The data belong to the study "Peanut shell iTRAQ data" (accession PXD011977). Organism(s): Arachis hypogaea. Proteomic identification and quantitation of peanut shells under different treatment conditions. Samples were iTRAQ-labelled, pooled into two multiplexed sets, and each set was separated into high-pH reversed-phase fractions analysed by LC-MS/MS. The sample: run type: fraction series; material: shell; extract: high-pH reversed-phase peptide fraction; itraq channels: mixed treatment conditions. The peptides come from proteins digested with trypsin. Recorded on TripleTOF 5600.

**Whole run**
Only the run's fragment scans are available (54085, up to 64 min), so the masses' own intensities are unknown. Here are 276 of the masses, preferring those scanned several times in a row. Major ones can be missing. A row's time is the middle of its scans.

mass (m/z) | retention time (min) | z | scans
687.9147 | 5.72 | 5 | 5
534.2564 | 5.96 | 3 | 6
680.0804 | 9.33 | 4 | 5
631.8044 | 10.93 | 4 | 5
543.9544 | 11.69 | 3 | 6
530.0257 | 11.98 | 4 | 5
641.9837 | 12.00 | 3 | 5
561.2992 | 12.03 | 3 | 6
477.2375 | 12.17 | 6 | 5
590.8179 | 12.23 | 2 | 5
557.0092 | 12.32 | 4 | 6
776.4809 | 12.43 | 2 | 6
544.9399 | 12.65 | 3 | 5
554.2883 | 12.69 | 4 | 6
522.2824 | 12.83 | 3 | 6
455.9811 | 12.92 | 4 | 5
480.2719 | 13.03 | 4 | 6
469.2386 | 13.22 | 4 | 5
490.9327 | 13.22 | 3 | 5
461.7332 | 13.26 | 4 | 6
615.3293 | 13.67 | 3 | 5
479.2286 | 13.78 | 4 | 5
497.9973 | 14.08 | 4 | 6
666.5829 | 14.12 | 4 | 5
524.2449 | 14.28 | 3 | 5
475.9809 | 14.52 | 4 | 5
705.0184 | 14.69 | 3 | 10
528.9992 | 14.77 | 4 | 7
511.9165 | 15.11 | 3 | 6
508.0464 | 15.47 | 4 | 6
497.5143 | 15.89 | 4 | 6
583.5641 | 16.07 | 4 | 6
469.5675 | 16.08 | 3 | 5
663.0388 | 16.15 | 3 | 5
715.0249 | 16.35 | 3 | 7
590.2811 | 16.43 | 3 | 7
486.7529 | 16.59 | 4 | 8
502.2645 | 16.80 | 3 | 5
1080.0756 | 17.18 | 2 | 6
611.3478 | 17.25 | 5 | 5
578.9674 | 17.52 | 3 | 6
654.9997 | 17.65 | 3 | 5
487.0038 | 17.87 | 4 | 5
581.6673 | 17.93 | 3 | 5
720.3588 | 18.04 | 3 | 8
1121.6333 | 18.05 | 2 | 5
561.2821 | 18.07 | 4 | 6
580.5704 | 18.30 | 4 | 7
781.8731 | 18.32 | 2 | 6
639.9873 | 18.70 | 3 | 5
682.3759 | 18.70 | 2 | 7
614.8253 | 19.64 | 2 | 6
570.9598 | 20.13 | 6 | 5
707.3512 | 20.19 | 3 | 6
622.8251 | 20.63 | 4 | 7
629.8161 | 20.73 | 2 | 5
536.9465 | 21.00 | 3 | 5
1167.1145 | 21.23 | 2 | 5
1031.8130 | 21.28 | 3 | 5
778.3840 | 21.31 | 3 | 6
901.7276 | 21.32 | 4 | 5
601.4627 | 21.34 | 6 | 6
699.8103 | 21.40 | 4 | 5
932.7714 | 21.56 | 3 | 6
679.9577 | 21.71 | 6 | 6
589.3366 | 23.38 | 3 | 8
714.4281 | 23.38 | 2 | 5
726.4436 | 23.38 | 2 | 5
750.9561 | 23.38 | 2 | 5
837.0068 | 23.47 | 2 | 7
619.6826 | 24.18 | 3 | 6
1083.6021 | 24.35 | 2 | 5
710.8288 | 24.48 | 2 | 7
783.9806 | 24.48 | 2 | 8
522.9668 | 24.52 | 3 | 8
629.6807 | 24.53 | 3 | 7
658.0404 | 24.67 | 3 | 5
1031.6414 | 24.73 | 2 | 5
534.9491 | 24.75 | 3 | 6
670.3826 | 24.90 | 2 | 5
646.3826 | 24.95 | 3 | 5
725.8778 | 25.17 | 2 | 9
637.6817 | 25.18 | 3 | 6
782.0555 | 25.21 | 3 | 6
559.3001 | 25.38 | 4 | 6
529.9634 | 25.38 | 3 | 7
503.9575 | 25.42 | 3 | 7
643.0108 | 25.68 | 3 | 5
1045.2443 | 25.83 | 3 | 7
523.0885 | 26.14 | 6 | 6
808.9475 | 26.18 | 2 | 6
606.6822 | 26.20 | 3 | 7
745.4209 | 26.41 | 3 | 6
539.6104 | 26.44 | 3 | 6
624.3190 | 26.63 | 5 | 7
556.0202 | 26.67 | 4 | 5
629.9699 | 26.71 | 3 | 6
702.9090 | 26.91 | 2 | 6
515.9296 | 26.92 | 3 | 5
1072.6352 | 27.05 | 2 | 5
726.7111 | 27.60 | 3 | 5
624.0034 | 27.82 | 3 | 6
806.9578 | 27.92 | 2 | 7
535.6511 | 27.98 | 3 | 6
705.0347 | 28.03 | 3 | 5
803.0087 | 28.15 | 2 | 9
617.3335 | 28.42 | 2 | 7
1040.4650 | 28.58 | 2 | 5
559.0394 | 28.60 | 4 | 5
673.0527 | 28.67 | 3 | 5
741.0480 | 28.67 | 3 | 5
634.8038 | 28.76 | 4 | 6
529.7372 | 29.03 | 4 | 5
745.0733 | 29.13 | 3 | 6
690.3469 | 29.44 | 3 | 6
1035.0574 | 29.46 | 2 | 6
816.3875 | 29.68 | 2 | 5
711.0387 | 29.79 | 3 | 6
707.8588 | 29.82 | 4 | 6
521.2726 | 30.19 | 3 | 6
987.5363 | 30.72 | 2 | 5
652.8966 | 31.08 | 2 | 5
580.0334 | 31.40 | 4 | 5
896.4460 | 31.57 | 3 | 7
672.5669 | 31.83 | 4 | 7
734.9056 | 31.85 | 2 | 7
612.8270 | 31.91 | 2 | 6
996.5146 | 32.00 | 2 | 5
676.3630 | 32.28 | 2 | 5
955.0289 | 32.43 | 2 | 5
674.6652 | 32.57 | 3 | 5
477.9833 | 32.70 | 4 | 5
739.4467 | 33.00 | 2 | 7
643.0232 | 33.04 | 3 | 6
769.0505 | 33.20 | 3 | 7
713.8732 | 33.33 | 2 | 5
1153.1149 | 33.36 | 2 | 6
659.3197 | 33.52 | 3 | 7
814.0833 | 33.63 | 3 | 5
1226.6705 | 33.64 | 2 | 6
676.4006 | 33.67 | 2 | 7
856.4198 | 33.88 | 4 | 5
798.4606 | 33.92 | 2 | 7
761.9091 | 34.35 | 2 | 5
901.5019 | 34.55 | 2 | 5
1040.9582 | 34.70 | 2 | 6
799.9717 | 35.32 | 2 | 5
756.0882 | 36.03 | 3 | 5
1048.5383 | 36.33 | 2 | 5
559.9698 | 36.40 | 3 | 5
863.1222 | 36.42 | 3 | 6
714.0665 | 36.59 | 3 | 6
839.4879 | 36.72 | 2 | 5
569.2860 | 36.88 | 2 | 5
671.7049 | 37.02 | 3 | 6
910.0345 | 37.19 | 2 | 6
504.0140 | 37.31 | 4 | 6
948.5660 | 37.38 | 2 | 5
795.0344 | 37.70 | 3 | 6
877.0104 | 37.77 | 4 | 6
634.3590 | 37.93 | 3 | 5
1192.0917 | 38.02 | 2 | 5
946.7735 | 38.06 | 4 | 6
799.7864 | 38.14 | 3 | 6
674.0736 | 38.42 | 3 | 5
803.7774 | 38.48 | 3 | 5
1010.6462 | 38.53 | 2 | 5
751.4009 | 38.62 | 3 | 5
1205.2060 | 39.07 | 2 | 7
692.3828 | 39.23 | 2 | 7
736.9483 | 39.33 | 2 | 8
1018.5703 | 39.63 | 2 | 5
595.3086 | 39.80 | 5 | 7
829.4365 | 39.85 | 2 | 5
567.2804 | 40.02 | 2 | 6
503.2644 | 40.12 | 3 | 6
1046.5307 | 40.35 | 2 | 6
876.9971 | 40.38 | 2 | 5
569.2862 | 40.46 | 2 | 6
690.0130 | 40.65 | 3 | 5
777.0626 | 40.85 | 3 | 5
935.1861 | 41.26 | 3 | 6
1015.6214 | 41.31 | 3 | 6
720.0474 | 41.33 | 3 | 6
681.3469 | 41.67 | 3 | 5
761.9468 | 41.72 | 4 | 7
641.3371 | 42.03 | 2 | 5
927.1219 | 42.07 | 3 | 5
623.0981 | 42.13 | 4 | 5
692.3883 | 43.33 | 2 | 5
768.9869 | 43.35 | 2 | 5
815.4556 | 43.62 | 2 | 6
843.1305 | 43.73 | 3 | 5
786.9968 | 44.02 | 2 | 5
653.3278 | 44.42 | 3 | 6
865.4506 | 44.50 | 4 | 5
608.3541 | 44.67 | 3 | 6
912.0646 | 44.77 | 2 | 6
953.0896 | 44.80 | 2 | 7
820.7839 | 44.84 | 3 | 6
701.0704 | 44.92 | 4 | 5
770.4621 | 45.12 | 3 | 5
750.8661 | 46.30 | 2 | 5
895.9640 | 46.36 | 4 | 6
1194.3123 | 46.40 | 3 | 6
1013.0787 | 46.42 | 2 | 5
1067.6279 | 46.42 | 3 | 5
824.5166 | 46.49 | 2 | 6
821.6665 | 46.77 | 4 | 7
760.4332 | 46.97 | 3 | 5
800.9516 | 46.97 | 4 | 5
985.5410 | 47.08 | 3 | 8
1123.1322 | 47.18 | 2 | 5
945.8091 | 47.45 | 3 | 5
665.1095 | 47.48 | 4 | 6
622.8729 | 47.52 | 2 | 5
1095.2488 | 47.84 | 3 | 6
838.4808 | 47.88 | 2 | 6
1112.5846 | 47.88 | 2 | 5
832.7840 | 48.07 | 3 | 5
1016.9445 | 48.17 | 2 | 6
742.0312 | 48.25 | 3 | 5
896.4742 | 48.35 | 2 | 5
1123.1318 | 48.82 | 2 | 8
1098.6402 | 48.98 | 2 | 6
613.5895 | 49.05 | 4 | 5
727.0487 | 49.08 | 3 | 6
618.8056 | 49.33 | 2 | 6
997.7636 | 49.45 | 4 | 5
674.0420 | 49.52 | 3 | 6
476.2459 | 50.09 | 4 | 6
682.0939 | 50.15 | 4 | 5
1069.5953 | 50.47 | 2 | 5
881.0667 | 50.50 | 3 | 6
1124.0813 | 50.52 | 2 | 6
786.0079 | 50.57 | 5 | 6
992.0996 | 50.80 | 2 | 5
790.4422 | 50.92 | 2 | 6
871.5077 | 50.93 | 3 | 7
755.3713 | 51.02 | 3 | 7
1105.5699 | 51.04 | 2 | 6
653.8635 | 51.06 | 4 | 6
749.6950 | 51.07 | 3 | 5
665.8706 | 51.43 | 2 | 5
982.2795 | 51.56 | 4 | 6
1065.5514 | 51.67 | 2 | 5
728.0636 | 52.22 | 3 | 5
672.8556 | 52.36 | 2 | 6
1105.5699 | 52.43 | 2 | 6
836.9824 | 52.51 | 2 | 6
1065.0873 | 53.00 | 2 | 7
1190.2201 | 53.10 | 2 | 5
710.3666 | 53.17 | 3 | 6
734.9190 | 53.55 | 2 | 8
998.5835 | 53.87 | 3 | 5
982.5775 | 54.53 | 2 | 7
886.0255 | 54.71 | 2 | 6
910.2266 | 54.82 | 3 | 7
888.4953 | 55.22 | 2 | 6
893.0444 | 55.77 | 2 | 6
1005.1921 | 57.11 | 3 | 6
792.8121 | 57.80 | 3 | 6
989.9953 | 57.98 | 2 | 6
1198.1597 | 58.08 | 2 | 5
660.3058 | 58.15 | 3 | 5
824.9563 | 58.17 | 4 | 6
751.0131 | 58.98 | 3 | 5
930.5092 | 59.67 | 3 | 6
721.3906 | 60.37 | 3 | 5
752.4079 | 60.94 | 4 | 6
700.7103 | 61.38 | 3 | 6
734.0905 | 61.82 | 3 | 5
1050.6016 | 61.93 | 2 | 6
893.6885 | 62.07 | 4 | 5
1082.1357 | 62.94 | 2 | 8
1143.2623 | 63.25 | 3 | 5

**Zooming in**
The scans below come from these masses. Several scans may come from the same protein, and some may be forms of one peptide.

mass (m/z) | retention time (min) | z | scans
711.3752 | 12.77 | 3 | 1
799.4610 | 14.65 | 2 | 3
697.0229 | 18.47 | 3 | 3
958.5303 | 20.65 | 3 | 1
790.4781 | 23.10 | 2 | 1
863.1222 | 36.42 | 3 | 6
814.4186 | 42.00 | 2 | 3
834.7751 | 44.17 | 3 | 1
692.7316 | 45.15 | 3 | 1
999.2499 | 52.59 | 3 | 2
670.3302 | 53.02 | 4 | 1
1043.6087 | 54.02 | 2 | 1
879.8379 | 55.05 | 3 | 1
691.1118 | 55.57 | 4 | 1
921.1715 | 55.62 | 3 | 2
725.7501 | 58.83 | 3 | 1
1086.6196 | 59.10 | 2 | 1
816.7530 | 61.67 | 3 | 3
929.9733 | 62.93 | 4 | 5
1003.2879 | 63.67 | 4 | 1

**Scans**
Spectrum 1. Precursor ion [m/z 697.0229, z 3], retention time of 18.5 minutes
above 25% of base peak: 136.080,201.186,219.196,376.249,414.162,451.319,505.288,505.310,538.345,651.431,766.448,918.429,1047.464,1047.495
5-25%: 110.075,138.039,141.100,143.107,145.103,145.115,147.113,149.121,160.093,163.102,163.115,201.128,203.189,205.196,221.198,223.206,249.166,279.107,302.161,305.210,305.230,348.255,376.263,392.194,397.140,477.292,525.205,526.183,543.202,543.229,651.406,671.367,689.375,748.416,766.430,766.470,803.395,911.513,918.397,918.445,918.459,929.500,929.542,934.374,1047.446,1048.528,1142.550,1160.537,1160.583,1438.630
Sequence: (itraq8)-AEPSNDELYDLSK(itraq8), high
Protein: EndoU domain-containing protein (Ahy_A01g003060, A0A445ESH5)
Ion assignments:
- b2, 505.29
- y2, 538.35
- b7, 1047.50
- b1, 376.25
- y1, 451.32
- internal PSND, 414.16
- y3, 651.43
- cleaved tag, 305.21
- a2, 477.29
- internal PSNDE, 543.20
- b8, 1160.58
- y5, 929.54
- b4, 689.38
- b8-H2O, 1142.55
- b4-H2O, 671.37
- a1, 348.26
- y5-H2O, 911.51
- y4, 766.47
- b6, 918.45

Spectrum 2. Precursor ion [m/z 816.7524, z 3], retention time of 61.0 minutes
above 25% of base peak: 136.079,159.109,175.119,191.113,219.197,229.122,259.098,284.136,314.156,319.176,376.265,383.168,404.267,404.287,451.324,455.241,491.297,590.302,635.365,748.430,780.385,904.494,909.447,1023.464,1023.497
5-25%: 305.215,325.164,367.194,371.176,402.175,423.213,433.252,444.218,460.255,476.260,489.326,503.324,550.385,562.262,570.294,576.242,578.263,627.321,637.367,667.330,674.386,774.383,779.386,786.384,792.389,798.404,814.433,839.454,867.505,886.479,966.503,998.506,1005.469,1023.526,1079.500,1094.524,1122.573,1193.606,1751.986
Sequence: (itraq8)-VSSSDEGGVAAGFAVLDSVYLT, low
Protein: Glutathione synthetase (Ahy_B06g081108, A0A444YK58), if the peptide is right
Ion assignments:
- imm. Y, 136.08
- b8, 1023.50
- b1, 404.29
- b6, 909.45
- b8-H2O, 1005.47
- b10, 1193.61
- cleaved tag, 305.22
- b9, 1122.57

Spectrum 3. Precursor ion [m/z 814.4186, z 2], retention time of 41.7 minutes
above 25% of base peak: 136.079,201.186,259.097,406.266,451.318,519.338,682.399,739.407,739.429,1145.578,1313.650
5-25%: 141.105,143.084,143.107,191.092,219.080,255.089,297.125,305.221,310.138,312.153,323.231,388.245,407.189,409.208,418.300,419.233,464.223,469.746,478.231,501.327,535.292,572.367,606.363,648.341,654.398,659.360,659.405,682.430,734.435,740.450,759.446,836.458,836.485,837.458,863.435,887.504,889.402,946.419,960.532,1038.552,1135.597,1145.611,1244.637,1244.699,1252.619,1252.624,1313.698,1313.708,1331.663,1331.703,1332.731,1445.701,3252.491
Sequence: (itraq8)-TLYGPPPDVSMF, high
Protein: Proteasome assembly chaperone 2 (Ahy_A03g016597, A0A445E3T1)
Ion assignments:
- b4, 739.43
- b3, 682.40
- b2, 519.34
- b1, 406.27
- b8, 1145.61
- b5, 836.49
- b2-H2O, 501.33
- y9, 946.42
- y2, 297.13
- b9, 1244.70
- y8, 889.40
- a3, 654.40
- b10-H2O, 1313.71
- internal PPPD, 407.19
- internal PPDV, 409.21
- internal PPD, 310.14
- b10, 1331.70
- internal PDV, 312.15

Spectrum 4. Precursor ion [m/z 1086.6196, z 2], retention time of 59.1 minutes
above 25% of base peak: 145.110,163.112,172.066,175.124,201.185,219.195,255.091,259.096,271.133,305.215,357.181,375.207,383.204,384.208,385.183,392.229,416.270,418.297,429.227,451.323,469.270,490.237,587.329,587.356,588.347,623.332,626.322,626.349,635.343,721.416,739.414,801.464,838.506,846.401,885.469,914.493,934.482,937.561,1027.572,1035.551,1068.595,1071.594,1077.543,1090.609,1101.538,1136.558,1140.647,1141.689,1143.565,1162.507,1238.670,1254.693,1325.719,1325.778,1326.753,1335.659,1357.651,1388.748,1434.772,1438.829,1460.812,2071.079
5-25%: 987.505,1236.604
Sequence: (itraq8)-SFSLVVVSDALDYLSPR, fairly high
Protein: Uncharacterized protein (Ahy_B06g085880, A0A444YW22)
Ion assignments:
- y8, 934.48
- y5, 635.34
- b4, 739.41
- b5, 838.51
- b3, 626.35
- b6, 937.56
- y10, 1136.56
- b4-H2O, 721.42
- b9, 1238.67

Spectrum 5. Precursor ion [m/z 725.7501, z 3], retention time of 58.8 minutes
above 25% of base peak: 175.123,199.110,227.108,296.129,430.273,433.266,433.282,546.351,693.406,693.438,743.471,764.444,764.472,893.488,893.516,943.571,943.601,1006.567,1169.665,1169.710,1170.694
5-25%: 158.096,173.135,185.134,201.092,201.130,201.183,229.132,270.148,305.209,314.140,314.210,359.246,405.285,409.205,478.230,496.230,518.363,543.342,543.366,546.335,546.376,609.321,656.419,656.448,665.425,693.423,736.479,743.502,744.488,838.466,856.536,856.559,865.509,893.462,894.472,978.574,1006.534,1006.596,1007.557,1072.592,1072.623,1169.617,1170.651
Sequence: (itraq8)-QIFAELPESLSLLALAR, high
Protein: Kinesin motor domain-containing protein (Ahy_A03g011180, A0A445DPX7)
Ion assignments:
- b1, 433.27
- b2, 546.35
- b5, 893.52
- y7, 743.47
- y11, 1169.71
- y9, 943.60
- b4, 764.47
- y4, 430.27
- y5, 543.37
- y10, 1072.62
- b6, 1006.60
- y6, 656.45
- y2-NH3, 229.13
- y3, 359.25
- a5, 865.51
- b3, 693.42
- y8, 856.56
- a3, 665.43
- internal LSL, 314.21
- a2, 518.36

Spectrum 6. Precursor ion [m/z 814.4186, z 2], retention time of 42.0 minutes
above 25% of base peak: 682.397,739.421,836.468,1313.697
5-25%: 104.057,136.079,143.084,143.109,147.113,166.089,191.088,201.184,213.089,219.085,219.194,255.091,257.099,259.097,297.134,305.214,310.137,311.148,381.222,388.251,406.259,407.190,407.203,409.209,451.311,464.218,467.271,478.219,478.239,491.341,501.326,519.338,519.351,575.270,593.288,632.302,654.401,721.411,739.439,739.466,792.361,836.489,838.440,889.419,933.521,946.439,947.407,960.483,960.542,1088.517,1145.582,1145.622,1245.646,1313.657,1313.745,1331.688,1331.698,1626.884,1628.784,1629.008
Same precursor as scan 3 and at about the same time. Recurring here: scan 3's b2, b3, b4, b5, b8, b10, y8 and y9.
Sequence: (itraq8)-TLYGPPPDVSMF, high
Protein: Proteasome assembly chaperone 2 (Ahy_A03g016597, A0A445E3T1)
Ion assignments:
- b4, 739.42
- b3, 682.40
- b10-H2O, 1313.70
- b1, 406.26
- b8, 1145.62
- b2, 519.34
- internal PPPD, 407.19
- a3, 654.40
- b5, 836.49
- internal PPD, 310.14
- a2, 491.34
- cleaved tag, 305.21
- internal PPDV, 409.21
- b2-H2O, 501.33
- y7, 792.36
- b10, 1331.70
- internal PPPDVS, 593.29
- b4-H2O, 721.41
- y8, 889.42
- y1, 166.09
- y9, 946.44
- b6, 933.52

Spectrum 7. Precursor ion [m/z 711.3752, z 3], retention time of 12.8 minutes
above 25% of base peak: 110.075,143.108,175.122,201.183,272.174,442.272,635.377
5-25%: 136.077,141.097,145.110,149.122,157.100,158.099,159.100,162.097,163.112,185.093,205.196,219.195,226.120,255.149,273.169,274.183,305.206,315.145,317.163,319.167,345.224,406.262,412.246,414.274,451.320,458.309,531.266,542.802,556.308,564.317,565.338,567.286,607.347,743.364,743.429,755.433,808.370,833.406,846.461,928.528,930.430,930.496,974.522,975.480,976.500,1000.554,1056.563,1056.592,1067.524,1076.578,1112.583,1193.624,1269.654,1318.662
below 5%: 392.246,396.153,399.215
Sequence: (itraq8)-HPSELAHGANAGLDIAVR, high
Protein: L-ascorbate peroxidase (Ahy_A03g016822, A0A445E4E5)
Ion assignments:
- y1, 175.12
- b1, 442.27
- y12, 1193.62
- y4, 458.31
- y11, 1056.59
- y7, 743.43
- a1, 414.27
- y2, 274.18
- y9, 928.53
- y3, 345.22
- y5-NH3, 556.31
- b10, 1318.66
- b7, 1076.58

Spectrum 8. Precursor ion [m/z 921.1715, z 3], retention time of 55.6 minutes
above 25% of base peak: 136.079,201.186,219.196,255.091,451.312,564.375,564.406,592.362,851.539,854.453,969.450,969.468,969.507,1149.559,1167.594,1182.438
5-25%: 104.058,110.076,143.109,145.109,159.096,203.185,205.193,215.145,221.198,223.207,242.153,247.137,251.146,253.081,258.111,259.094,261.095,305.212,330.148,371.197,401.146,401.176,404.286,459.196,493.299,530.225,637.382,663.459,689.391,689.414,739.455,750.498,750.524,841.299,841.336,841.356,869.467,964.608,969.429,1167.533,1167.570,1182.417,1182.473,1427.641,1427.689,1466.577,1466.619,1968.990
Sequence: (itraq8)-TSVFDDPTMEIQELTSVIK(itraq8), high
Protein: t-SNARE coiled-coil homology domain-containing protein (Ahy_A08g040790, A0A445C0I7)
Ion assignments:
- y1, 451.31
- b6, 969.47
- y2, 564.41
- b8-H2O, 1149.56
- b5, 854.45
- b3, 592.36
- a3, 564.38
- y5, 851.54
- b8, 1167.59
- y4, 750.50
- b10, 1427.69
- internal PTM, 330.15
- cleaved tag, 305.21
- b2, 493.30
- y3, 663.46

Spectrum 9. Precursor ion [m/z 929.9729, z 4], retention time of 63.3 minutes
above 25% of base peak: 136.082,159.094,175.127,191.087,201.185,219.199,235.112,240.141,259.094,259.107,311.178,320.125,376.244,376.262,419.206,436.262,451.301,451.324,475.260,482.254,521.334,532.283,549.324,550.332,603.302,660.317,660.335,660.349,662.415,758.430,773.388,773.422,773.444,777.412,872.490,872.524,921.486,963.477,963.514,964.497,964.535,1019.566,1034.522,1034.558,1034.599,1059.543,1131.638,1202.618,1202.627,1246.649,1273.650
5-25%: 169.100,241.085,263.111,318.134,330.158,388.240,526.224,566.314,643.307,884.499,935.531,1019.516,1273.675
Sequence: (itraq8)-MLIDGEPAAALEEEATDFDFDLFVIGAGSGGVR, fairly high
Protein: Glutathione reductase (Ahy_A05g021745, A0A445CYF4)
Ion assignments:
- y8, 660.35
- y9, 773.42
- b6, 963.51
- y19-H2O^2, 963.48
- y10, 872.49
- y11, 1019.57
- y6, 532.28
- b3, 662.42
- b9, 1202.63
- a2, 521.33
- y5, 475.26
- y8-NH3, 643.31
- b10, 1273.68

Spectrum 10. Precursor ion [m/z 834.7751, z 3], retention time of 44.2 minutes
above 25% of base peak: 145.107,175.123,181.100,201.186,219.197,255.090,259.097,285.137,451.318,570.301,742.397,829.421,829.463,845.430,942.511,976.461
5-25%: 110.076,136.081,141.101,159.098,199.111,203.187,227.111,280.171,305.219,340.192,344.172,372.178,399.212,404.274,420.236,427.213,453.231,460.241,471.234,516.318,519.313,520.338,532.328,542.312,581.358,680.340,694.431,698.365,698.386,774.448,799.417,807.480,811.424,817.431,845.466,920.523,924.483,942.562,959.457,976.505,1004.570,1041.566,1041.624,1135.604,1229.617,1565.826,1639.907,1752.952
Sequence: FHSVVQFMPTVSTVLSPEIVER, fairly high
Protein: ATP synthase subunit gamma (Ahy_A10g047851, A0A445B3M2)
Ion assignments:
- y8, 942.51
- y6, 742.40
- b8, 976.46
- b2, 285.14
- b7, 845.43
- b5, 570.30
- b6, 698.37
- b4, 471.23
- y7-H2O, 811.42
- y4, 516.32
- a7, 817.43
- b4-H2O, 453.23
- b6-H2O, 680.34
- a3, 344.17
- b8-NH3, 959.46

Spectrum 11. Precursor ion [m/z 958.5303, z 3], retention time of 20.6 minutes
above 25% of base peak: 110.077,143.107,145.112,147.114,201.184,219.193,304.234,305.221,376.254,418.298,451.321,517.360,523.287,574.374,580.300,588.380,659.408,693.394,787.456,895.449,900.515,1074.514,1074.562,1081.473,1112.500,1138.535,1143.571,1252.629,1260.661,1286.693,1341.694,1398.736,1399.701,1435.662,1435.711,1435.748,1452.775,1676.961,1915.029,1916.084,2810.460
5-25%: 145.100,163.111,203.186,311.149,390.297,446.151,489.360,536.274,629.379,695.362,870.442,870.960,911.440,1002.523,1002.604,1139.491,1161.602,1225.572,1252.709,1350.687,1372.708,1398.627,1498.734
Sequence: (itraq8)-AM(ox)GLSDQDIVALSGGHTLGAAHK(itraq8), high
Protein: L-ascorbate peroxidase (Ahy_A03g016822, A0A445E4E5)
Ion assignments:
- y1, 451.32
- b8, 1138.54
- b1, 376.25
- b21^2, 1143.57
- y2, 588.38
- b3, 580.30
- b4, 693.39
- b10-CH4SO, 1286.69
- b2, 523.29
- b6, 895.45
- y3, 659.41
- y10, 1252.71
- internal SDQD, 446.15
- b10, 1350.69

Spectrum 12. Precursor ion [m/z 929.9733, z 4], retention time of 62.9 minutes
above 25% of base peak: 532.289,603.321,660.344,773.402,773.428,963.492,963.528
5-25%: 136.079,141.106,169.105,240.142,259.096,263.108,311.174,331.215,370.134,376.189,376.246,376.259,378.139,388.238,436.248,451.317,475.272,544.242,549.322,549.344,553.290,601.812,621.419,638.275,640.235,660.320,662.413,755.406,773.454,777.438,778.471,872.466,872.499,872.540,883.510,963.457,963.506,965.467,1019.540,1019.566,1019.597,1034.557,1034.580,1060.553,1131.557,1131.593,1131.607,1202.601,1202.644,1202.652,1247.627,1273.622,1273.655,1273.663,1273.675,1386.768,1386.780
Same precursor as scan 9 and at about the same time. The peaks in common include scan 9's b6, b9, b10, y6, y8, y9, y10 and y11.
Sequence: (itraq8)-MLIDGEPAAALEEEATDFDFDLFVIGAGSGGVR, high
Protein: Glutathione reductase (Ahy_A05g021745, A0A445CYF4)
Ion assignments:
- y8, 660.34
- y6, 532.29
- y9, 773.43
- y7, 603.32
- y10, 872.50
- b8, 1131.61
- b1, 436.25
- b4, 777.44
- b3, 662.41
- y11, 1019.57
- b11, 1386.77
- internal PAAA, 311.17
- y19-H2O^2, 963.46
- b10, 1273.68
- b2, 549.34
- b9, 1202.64
- y9-H2O, 755.41
- b6, 963.51
- y3, 331.22
- internal FDL, 376.19
- b7, 1060.55

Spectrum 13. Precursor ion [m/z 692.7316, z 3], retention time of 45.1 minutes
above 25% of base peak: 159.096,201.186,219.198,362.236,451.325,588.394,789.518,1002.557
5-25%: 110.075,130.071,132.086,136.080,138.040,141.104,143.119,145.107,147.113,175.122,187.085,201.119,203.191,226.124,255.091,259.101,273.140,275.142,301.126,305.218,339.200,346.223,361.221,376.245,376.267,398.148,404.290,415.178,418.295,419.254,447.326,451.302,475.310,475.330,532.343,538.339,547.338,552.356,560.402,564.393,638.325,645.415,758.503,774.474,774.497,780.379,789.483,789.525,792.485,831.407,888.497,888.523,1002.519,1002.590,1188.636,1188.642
Sequence: (itraq8)-GIIWNNWVPQLK(itraq8), high
Protein: a variant or close relative of Uncharacterized protein (Ahy_A04g017756, A0A445DBY4)
Ion assignments:
- b3, 588.39
- y4, 789.52
- b1, 362.24
- y1, 451.33
- b6, 1002.56
- a2, 447.33
- b2, 475.31
- y2, 564.39
- b5, 888.52
- internal PQL, 339.20
- b4, 774.47
- b7, 1188.64
- a3, 560.40

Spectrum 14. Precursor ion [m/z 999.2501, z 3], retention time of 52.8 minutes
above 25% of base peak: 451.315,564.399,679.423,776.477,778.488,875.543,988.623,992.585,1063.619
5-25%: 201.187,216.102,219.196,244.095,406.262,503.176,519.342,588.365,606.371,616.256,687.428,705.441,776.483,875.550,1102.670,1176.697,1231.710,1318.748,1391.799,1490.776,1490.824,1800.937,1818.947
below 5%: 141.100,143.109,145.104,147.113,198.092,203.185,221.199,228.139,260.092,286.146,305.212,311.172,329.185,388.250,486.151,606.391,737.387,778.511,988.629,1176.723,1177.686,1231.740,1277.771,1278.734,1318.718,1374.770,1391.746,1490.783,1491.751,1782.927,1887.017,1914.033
Sequence: (itraq8)-TLSVAVTNDNGDITTIAQVVDLK(itraq8), high
Protein: Galactose-binding lectin (P02872)
Ion assignments:
- y4, 778.49
- y1, 451.32
- y3, 679.42
- y2, 564.40
- b4, 705.44
- b3, 606.37
- b2, 519.34
- b1, 406.26
- b4-H2O, 687.43
- b5, 776.48
- b6, 875.55
- b3-H2O, 588.37
- cleaved tag, 305.21
- b12, 1491.75

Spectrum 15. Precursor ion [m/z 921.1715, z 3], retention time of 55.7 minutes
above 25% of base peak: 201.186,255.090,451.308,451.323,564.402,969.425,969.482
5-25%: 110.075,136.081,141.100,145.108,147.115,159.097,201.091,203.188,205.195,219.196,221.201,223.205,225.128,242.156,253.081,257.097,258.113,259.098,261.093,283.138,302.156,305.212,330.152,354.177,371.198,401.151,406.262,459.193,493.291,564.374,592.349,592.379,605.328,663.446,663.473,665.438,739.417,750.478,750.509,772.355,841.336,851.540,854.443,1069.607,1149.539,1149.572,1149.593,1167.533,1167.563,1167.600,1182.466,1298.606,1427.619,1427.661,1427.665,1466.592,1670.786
The same precursor as scan 8 and at about the same time. Shared peaks include scan 8's b6, b8, b10, y1, y2, y3, y4 and y5.
Sequence: (itraq8)-TSVFDDPTMEIQELTSVIK(itraq8), high
Protein: t-SNARE coiled-coil homology domain-containing protein (Ahy_A08g040790, A0A445C0I7)
Ion assignments:
- b6, 969.48
- y2, 564.40
- y1, 451.32
- b5, 854.44
- y5, 851.54
- b3, 592.35
- b4, 739.42
- b10, 1427.67
- b2, 493.29
- a3, 564.37
- internal PTME, 459.19
- y4, 750.51
- b8, 1167.60
- cleaved tag, 305.21
- b8-H2O, 1149.57
- b1, 406.26
- y3, 663.47
- b9, 1298.61

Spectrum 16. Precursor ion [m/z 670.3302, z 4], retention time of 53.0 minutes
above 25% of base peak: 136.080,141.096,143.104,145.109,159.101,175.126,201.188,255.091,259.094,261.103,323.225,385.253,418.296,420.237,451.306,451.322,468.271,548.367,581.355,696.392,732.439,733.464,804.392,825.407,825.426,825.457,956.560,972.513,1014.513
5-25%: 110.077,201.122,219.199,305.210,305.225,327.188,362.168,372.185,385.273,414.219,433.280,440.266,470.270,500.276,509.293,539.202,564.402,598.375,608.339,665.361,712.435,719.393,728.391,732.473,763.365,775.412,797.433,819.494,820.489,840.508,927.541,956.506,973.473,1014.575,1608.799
Sequence: (itraq8)-YIDEFVDYMEIHSPSPK(itraq8), high
Protein: Uncharacterized protein (Ahy_A04g017756, A0A445DBY4)
Ion assignments:
- b4, 825.43
- b1, 468.27
- b3, 696.39
- y2, 548.37
- y1, 451.32
- b5, 972.51
- y11^2, 804.39
- y6, 956.56
- b2, 581.36
- y6-NH3^2, 470.27
- a4, 797.43
- y9^2, 665.36
- y5, 819.49

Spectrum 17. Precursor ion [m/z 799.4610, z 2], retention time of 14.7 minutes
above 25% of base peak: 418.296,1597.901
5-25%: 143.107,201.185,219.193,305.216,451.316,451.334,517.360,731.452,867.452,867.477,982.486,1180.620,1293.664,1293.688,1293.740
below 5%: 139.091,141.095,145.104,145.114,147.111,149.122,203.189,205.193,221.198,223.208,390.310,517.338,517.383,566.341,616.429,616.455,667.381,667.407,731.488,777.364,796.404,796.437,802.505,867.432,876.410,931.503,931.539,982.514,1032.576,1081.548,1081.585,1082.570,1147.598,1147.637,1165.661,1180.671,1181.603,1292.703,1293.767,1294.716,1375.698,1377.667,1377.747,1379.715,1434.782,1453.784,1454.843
Sequence: (itraq8)-LVVDAETDK(itraq8), high
Protein: Glutathione reductase (Ahy_A05g021745, A0A445CYF4)
Ion assignments:
- b1, 418.30
- b2, 517.36
- b4, 731.45
- y1, 451.32
- y8, 1180.62
- y6, 982.49
- y5, 867.48
- b8, 1147.60
- b3, 616.43
- y3, 667.38
- a1, 390.31
- y7, 1081.59
- b5, 802.51
- y2, 566.34
- y4, 796.44
- b6, 931.54
- b7, 1032.58

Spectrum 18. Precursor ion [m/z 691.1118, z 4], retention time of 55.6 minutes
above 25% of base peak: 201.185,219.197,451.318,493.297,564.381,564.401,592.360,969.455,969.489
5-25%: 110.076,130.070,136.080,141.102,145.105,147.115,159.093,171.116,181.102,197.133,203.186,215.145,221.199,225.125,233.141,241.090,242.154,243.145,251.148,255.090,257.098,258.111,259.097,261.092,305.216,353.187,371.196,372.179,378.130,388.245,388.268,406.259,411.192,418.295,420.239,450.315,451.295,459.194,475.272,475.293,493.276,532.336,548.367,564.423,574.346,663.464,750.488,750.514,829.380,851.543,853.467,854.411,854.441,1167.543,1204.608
Same neutral mass as scan 8, in a different charge state and at about the same time. Shared peaks include that scan's b3, b5, b6, y1, y2, y3, y4 and y5.
Sequence: (itraq8)-TSVFDDPTMEIQELTSVIK(itraq8), high
Protein: t-SNARE coiled-coil homology domain-containing protein (Ahy_A08g040790, A0A445C0I7)
Ion assignments:
- y1, 451.32
- y2, 564.40
- b3, 592.36
- b6, 969.49
- b2, 493.30
- b3-H2O, 574.35
- b1, 406.26
- b2-H2O, 475.27
- y5, 851.54
- internal FDD, 378.13
- y3, 663.46
- b5, 854.44
- y4, 750.51
- internal PTME, 459.19

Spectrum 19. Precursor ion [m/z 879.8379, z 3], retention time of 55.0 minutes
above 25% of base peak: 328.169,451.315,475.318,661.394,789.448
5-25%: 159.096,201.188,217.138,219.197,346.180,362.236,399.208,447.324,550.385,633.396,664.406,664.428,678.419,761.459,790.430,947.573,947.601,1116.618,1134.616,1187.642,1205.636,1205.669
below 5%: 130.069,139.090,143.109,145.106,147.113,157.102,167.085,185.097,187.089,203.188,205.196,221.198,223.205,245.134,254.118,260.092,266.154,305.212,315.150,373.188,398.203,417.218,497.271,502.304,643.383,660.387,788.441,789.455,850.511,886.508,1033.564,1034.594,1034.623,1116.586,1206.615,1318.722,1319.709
Sequence: (itraq8)-GLWQPFTALLGDSPSVNVK(itraq8), high
Protein: ATP synthase subunit gamma (Ahy_A10g047851, A0A445B3M2)
Ion assignments:
- b2, 475.32
- b3, 661.39
- y1, 451.32
- y6, 947.57
- b1, 362.24
- b8-H2O, 1187.64
- b8, 1205.67
- a2, 447.32
- y2, 550.39
- b7-H2O, 1116.62
- y3, 664.43
- a4, 761.46
- a3, 633.40
- b7, 1134.62
- cleaved tag, 305.21
- b4, 789.46
- b6, 1033.56
- y10^2, 660.39
- b9, 1318.72
- internal PSVN, 398.20
- b5, 886.51
- y7, 1034.62
- internal PSVNV, 497.27
- internal QPF, 373.19
- b3-H2O, 643.38

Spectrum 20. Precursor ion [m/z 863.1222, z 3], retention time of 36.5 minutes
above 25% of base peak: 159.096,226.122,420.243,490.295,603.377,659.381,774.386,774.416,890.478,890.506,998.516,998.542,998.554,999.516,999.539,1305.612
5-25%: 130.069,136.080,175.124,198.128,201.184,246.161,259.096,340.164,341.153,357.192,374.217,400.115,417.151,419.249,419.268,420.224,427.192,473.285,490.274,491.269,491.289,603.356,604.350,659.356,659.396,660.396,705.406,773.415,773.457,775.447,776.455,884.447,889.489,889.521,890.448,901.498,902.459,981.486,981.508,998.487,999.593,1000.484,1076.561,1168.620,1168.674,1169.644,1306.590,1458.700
Sequence: (itraq8)-N(deam)AITANWDDIGIPQNSVVQAR, fairly high; or (itraq8)-NAITAN(deam)WDDIGIPQNSVVQAR, very low
The peaks do not settle the modification site.
Protein: Alpha-galactosidase (Ahy_A10g050066, A0A445B8K1)
Ion assignments (first sequence):
- b6, 890.48
- b1, 420.24
- y9 M+1, 999.54
- y6, 659.38
- y9, 998.54
- b3, 604.35
- y11, 1168.62
- b5, 776.46
- b2, 491.27
- b4, 705.41
- y9-NH3, 981.51
- y4, 473.29
- y7, 773.42
- y3, 374.22
- y8, 901.50
- y8-NH3, 884.45
- b7, 1076.56
- y3-NH3, 357.19
- internal PQNS, 427.19
- b11-H2O, 1458.70

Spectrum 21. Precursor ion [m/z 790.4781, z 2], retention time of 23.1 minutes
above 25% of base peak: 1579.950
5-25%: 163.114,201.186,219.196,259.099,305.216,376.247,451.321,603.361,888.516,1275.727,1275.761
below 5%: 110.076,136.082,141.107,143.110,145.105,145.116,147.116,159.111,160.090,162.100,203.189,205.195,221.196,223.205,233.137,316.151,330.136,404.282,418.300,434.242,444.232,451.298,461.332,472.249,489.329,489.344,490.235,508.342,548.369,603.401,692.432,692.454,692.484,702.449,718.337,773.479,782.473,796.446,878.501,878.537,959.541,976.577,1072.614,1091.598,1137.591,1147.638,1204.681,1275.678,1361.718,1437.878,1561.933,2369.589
Sequence: (itraq8)-ALNVADALGK(itraq8), high
Protein: PB1-like domain-containing protein (Ahy_A03g012087, A0A445DSH7)
Ion assignments:
- prec, 1579.95
- b1, 376.25
- y1, 451.32
- b6, 888.52
- y2, 508.34
- y4, 692.45
- b4, 702.45
- b2, 489.33
- a2, 461.33
- b8, 1072.61
- b5, 773.48
- b7, 959.54
- y6, 878.54

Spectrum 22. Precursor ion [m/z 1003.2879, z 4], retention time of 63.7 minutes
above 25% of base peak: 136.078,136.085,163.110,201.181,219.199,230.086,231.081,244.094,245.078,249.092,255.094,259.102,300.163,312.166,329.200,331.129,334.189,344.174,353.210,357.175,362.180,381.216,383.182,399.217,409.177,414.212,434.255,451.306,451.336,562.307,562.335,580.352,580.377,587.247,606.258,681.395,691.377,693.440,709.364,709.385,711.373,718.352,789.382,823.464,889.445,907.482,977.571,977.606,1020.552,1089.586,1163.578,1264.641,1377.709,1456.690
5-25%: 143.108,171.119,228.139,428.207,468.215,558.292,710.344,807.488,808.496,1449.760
Sequence: (itraq8)-EQFPTLSYADFYQLAGVVAVEITGGPEIPFHPGR, fairly high
Protein: L-ascorbate peroxidase (Ahy_A03g016822, A0A445E4E5)
Ion assignments:
- imm. Y, 136.08
- b3, 709.39
- b2, 562.31
- b6, 1020.55
- y12, 1264.64
- b5, 907.48
- y13, 1377.71
- y7, 823.46
- y11, 1163.58
- b1, 434.26
- a3, 681.40
- b7-H2O, 1089.59
- y3-NH3, 312.17
- b3-H2O, 691.38

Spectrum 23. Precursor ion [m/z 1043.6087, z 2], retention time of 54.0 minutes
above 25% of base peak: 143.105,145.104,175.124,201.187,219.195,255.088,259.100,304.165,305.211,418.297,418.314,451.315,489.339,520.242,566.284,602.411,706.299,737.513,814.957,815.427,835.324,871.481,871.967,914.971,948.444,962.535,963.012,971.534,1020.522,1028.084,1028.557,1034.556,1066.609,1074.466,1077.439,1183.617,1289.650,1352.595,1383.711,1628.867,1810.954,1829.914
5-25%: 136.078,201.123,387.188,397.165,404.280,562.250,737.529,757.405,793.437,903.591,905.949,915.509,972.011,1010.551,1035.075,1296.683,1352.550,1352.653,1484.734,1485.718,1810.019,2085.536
Sequence: (itraq8)-LALTSLYSLESTISQR, fairly high
Protein: Phosphoribosyl-AMP cyclohydrolase domain-containing protein (Ahy_B06g084447, A0A444YRX3)
Ion assignments:
- b2, 489.34
- b1, 418.30
- y10, 1183.62
- b3, 602.41
- cleaved tag, 305.21
- y9, 1020.52
- y12, 1383.71
- y13, 1484.73
- y11, 1296.68
- imm. Y, 136.08
- prec-NH3^2, 1035.08
- b6, 903.59

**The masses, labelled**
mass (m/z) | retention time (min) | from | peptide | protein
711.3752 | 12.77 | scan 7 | (itraq8)-HPSELAHGANAGLDIAVR | L-ascorbate peroxidase (A0A445E4E5)
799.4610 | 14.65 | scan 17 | (itraq8)-LVVDAETDK(itraq8) | Glutathione reductase (A0A445CYF4)
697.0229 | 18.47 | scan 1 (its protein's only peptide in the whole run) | (itraq8)-AEPSNDELYDLSK(itraq8) | EndoU domain-containing protein (A0A445ESH5) (rests on one peptide)
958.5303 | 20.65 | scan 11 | (itraq8)-AM(ox)GLSDQDIVALSGGHTLGAAHK(itraq8) | L-ascorbate peroxidase (A0A445E4E5)
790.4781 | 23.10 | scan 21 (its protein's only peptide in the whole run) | (itraq8)-ALNVADALGK(itraq8) | PB1-like domain-containing protein (A0A445DSH7) (rests on one peptide)
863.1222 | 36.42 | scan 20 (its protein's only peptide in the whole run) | (itraq8)-N(deam)AITANWDDIGIPQNSVVQAR (site uncertain) | Alpha-galactosidase (A0A445B8K1) (rests on one peptide)
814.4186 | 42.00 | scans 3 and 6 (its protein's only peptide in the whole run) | (itraq8)-TLYGPPPDVSMF | Proteasome assembly chaperone 2 (A0A445E3T1) (rests on one peptide)
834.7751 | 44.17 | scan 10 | FHSVVQFMPTVSTVLSPEIVER | ATP synthase subunit gamma (A0A445B3M2)
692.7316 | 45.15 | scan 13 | (itraq8)-GIIWNNWVPQLK(itraq8) | a variant or close relative of Uncharacterized protein (A0A445DBY4)
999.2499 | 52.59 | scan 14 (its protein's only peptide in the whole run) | (itraq8)-TLSVAVTNDNGDITTIAQVVDLK(itraq8) | Galactose-binding lectin (P02872) (rests on one peptide)
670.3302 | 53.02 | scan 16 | (itraq8)-YIDEFVDYMEIHSPSPK(itraq8) | Uncharacterized protein (A0A445DBY4)
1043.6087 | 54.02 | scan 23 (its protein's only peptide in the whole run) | (itraq8)-LALTSLYSLESTISQR | Phosphoribosyl-AMP cyclohydrolase domain-containing protein (A0A444YRX3) (rests on one peptide)
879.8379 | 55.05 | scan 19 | (itraq8)-GLWQPFTALLGDSPSVNVK(itraq8) | ATP synthase subunit gamma (A0A445B3M2)
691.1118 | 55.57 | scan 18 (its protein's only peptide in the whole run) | (itraq8)-TSVFDDPTMEIQELTSVIK(itraq8) | t-SNARE coiled-coil homology domain-containing protein (A0A445C0I7) (rests on one peptide)
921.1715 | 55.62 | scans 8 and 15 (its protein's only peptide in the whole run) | (itraq8)-TSVFDDPTMEIQELTSVIK(itraq8) | t-SNARE coiled-coil homology domain-containing protein (A0A445C0I7) (rests on one peptide)
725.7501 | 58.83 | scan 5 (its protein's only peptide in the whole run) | (itraq8)-QIFAELPESLSLLALAR | Kinesin motor domain-containing protein (A0A445DPX7) (rests on one peptide)
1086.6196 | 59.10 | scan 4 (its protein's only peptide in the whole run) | (itraq8)-SFSLVVVSDALDYLSPR | Uncharacterized protein (A0A444YW22) (rests on one peptide)
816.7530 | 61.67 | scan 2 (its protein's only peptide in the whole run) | (itraq8)-VSSSDEGGVAAGFAVLDSVYLT (uncertain) | Glutathione synthetase (A0A444YK58), if the peptide is right (rests on one peptide)
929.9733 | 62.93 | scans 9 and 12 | (itraq8)-MLIDGEPAAALEEEATDFDFDLFVIGAGSGGVR | Glutathione reductase (A0A445CYF4)
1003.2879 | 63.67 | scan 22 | (itraq8)-EQFPTLSYADFYQLAGVVAVEITGGPEIPFHPGR | L-ascorbate peroxidase (A0A445E4E5)

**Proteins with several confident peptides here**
- Scans 7, 11 and 22: 3 peptides of L-ascorbate peroxidase (Ahy_A03g016822, A0A445E4E5). These scans cover residues 62-79, 86-119 and 148-170 of its 357 residues.
- Scans 9, 12 and 17: 2 peptides of Glutathione reductase (Ahy_A05g021745, A0A445CYF4). These scans cover residues 5-37 and 431-439 of its 510 residues.
- Scans 10 and 19: 2 peptides of ATP synthase subunit gamma (Ahy_A10g047851, A0A445B3M2). These scans cover residues 83-101 and 201-222 of its 321 residues.
- Scans 13 and 16: 2 peptides of Uncharacterized protein (Ahy_A04g017756, A0A445DBY4) or of its close relatives.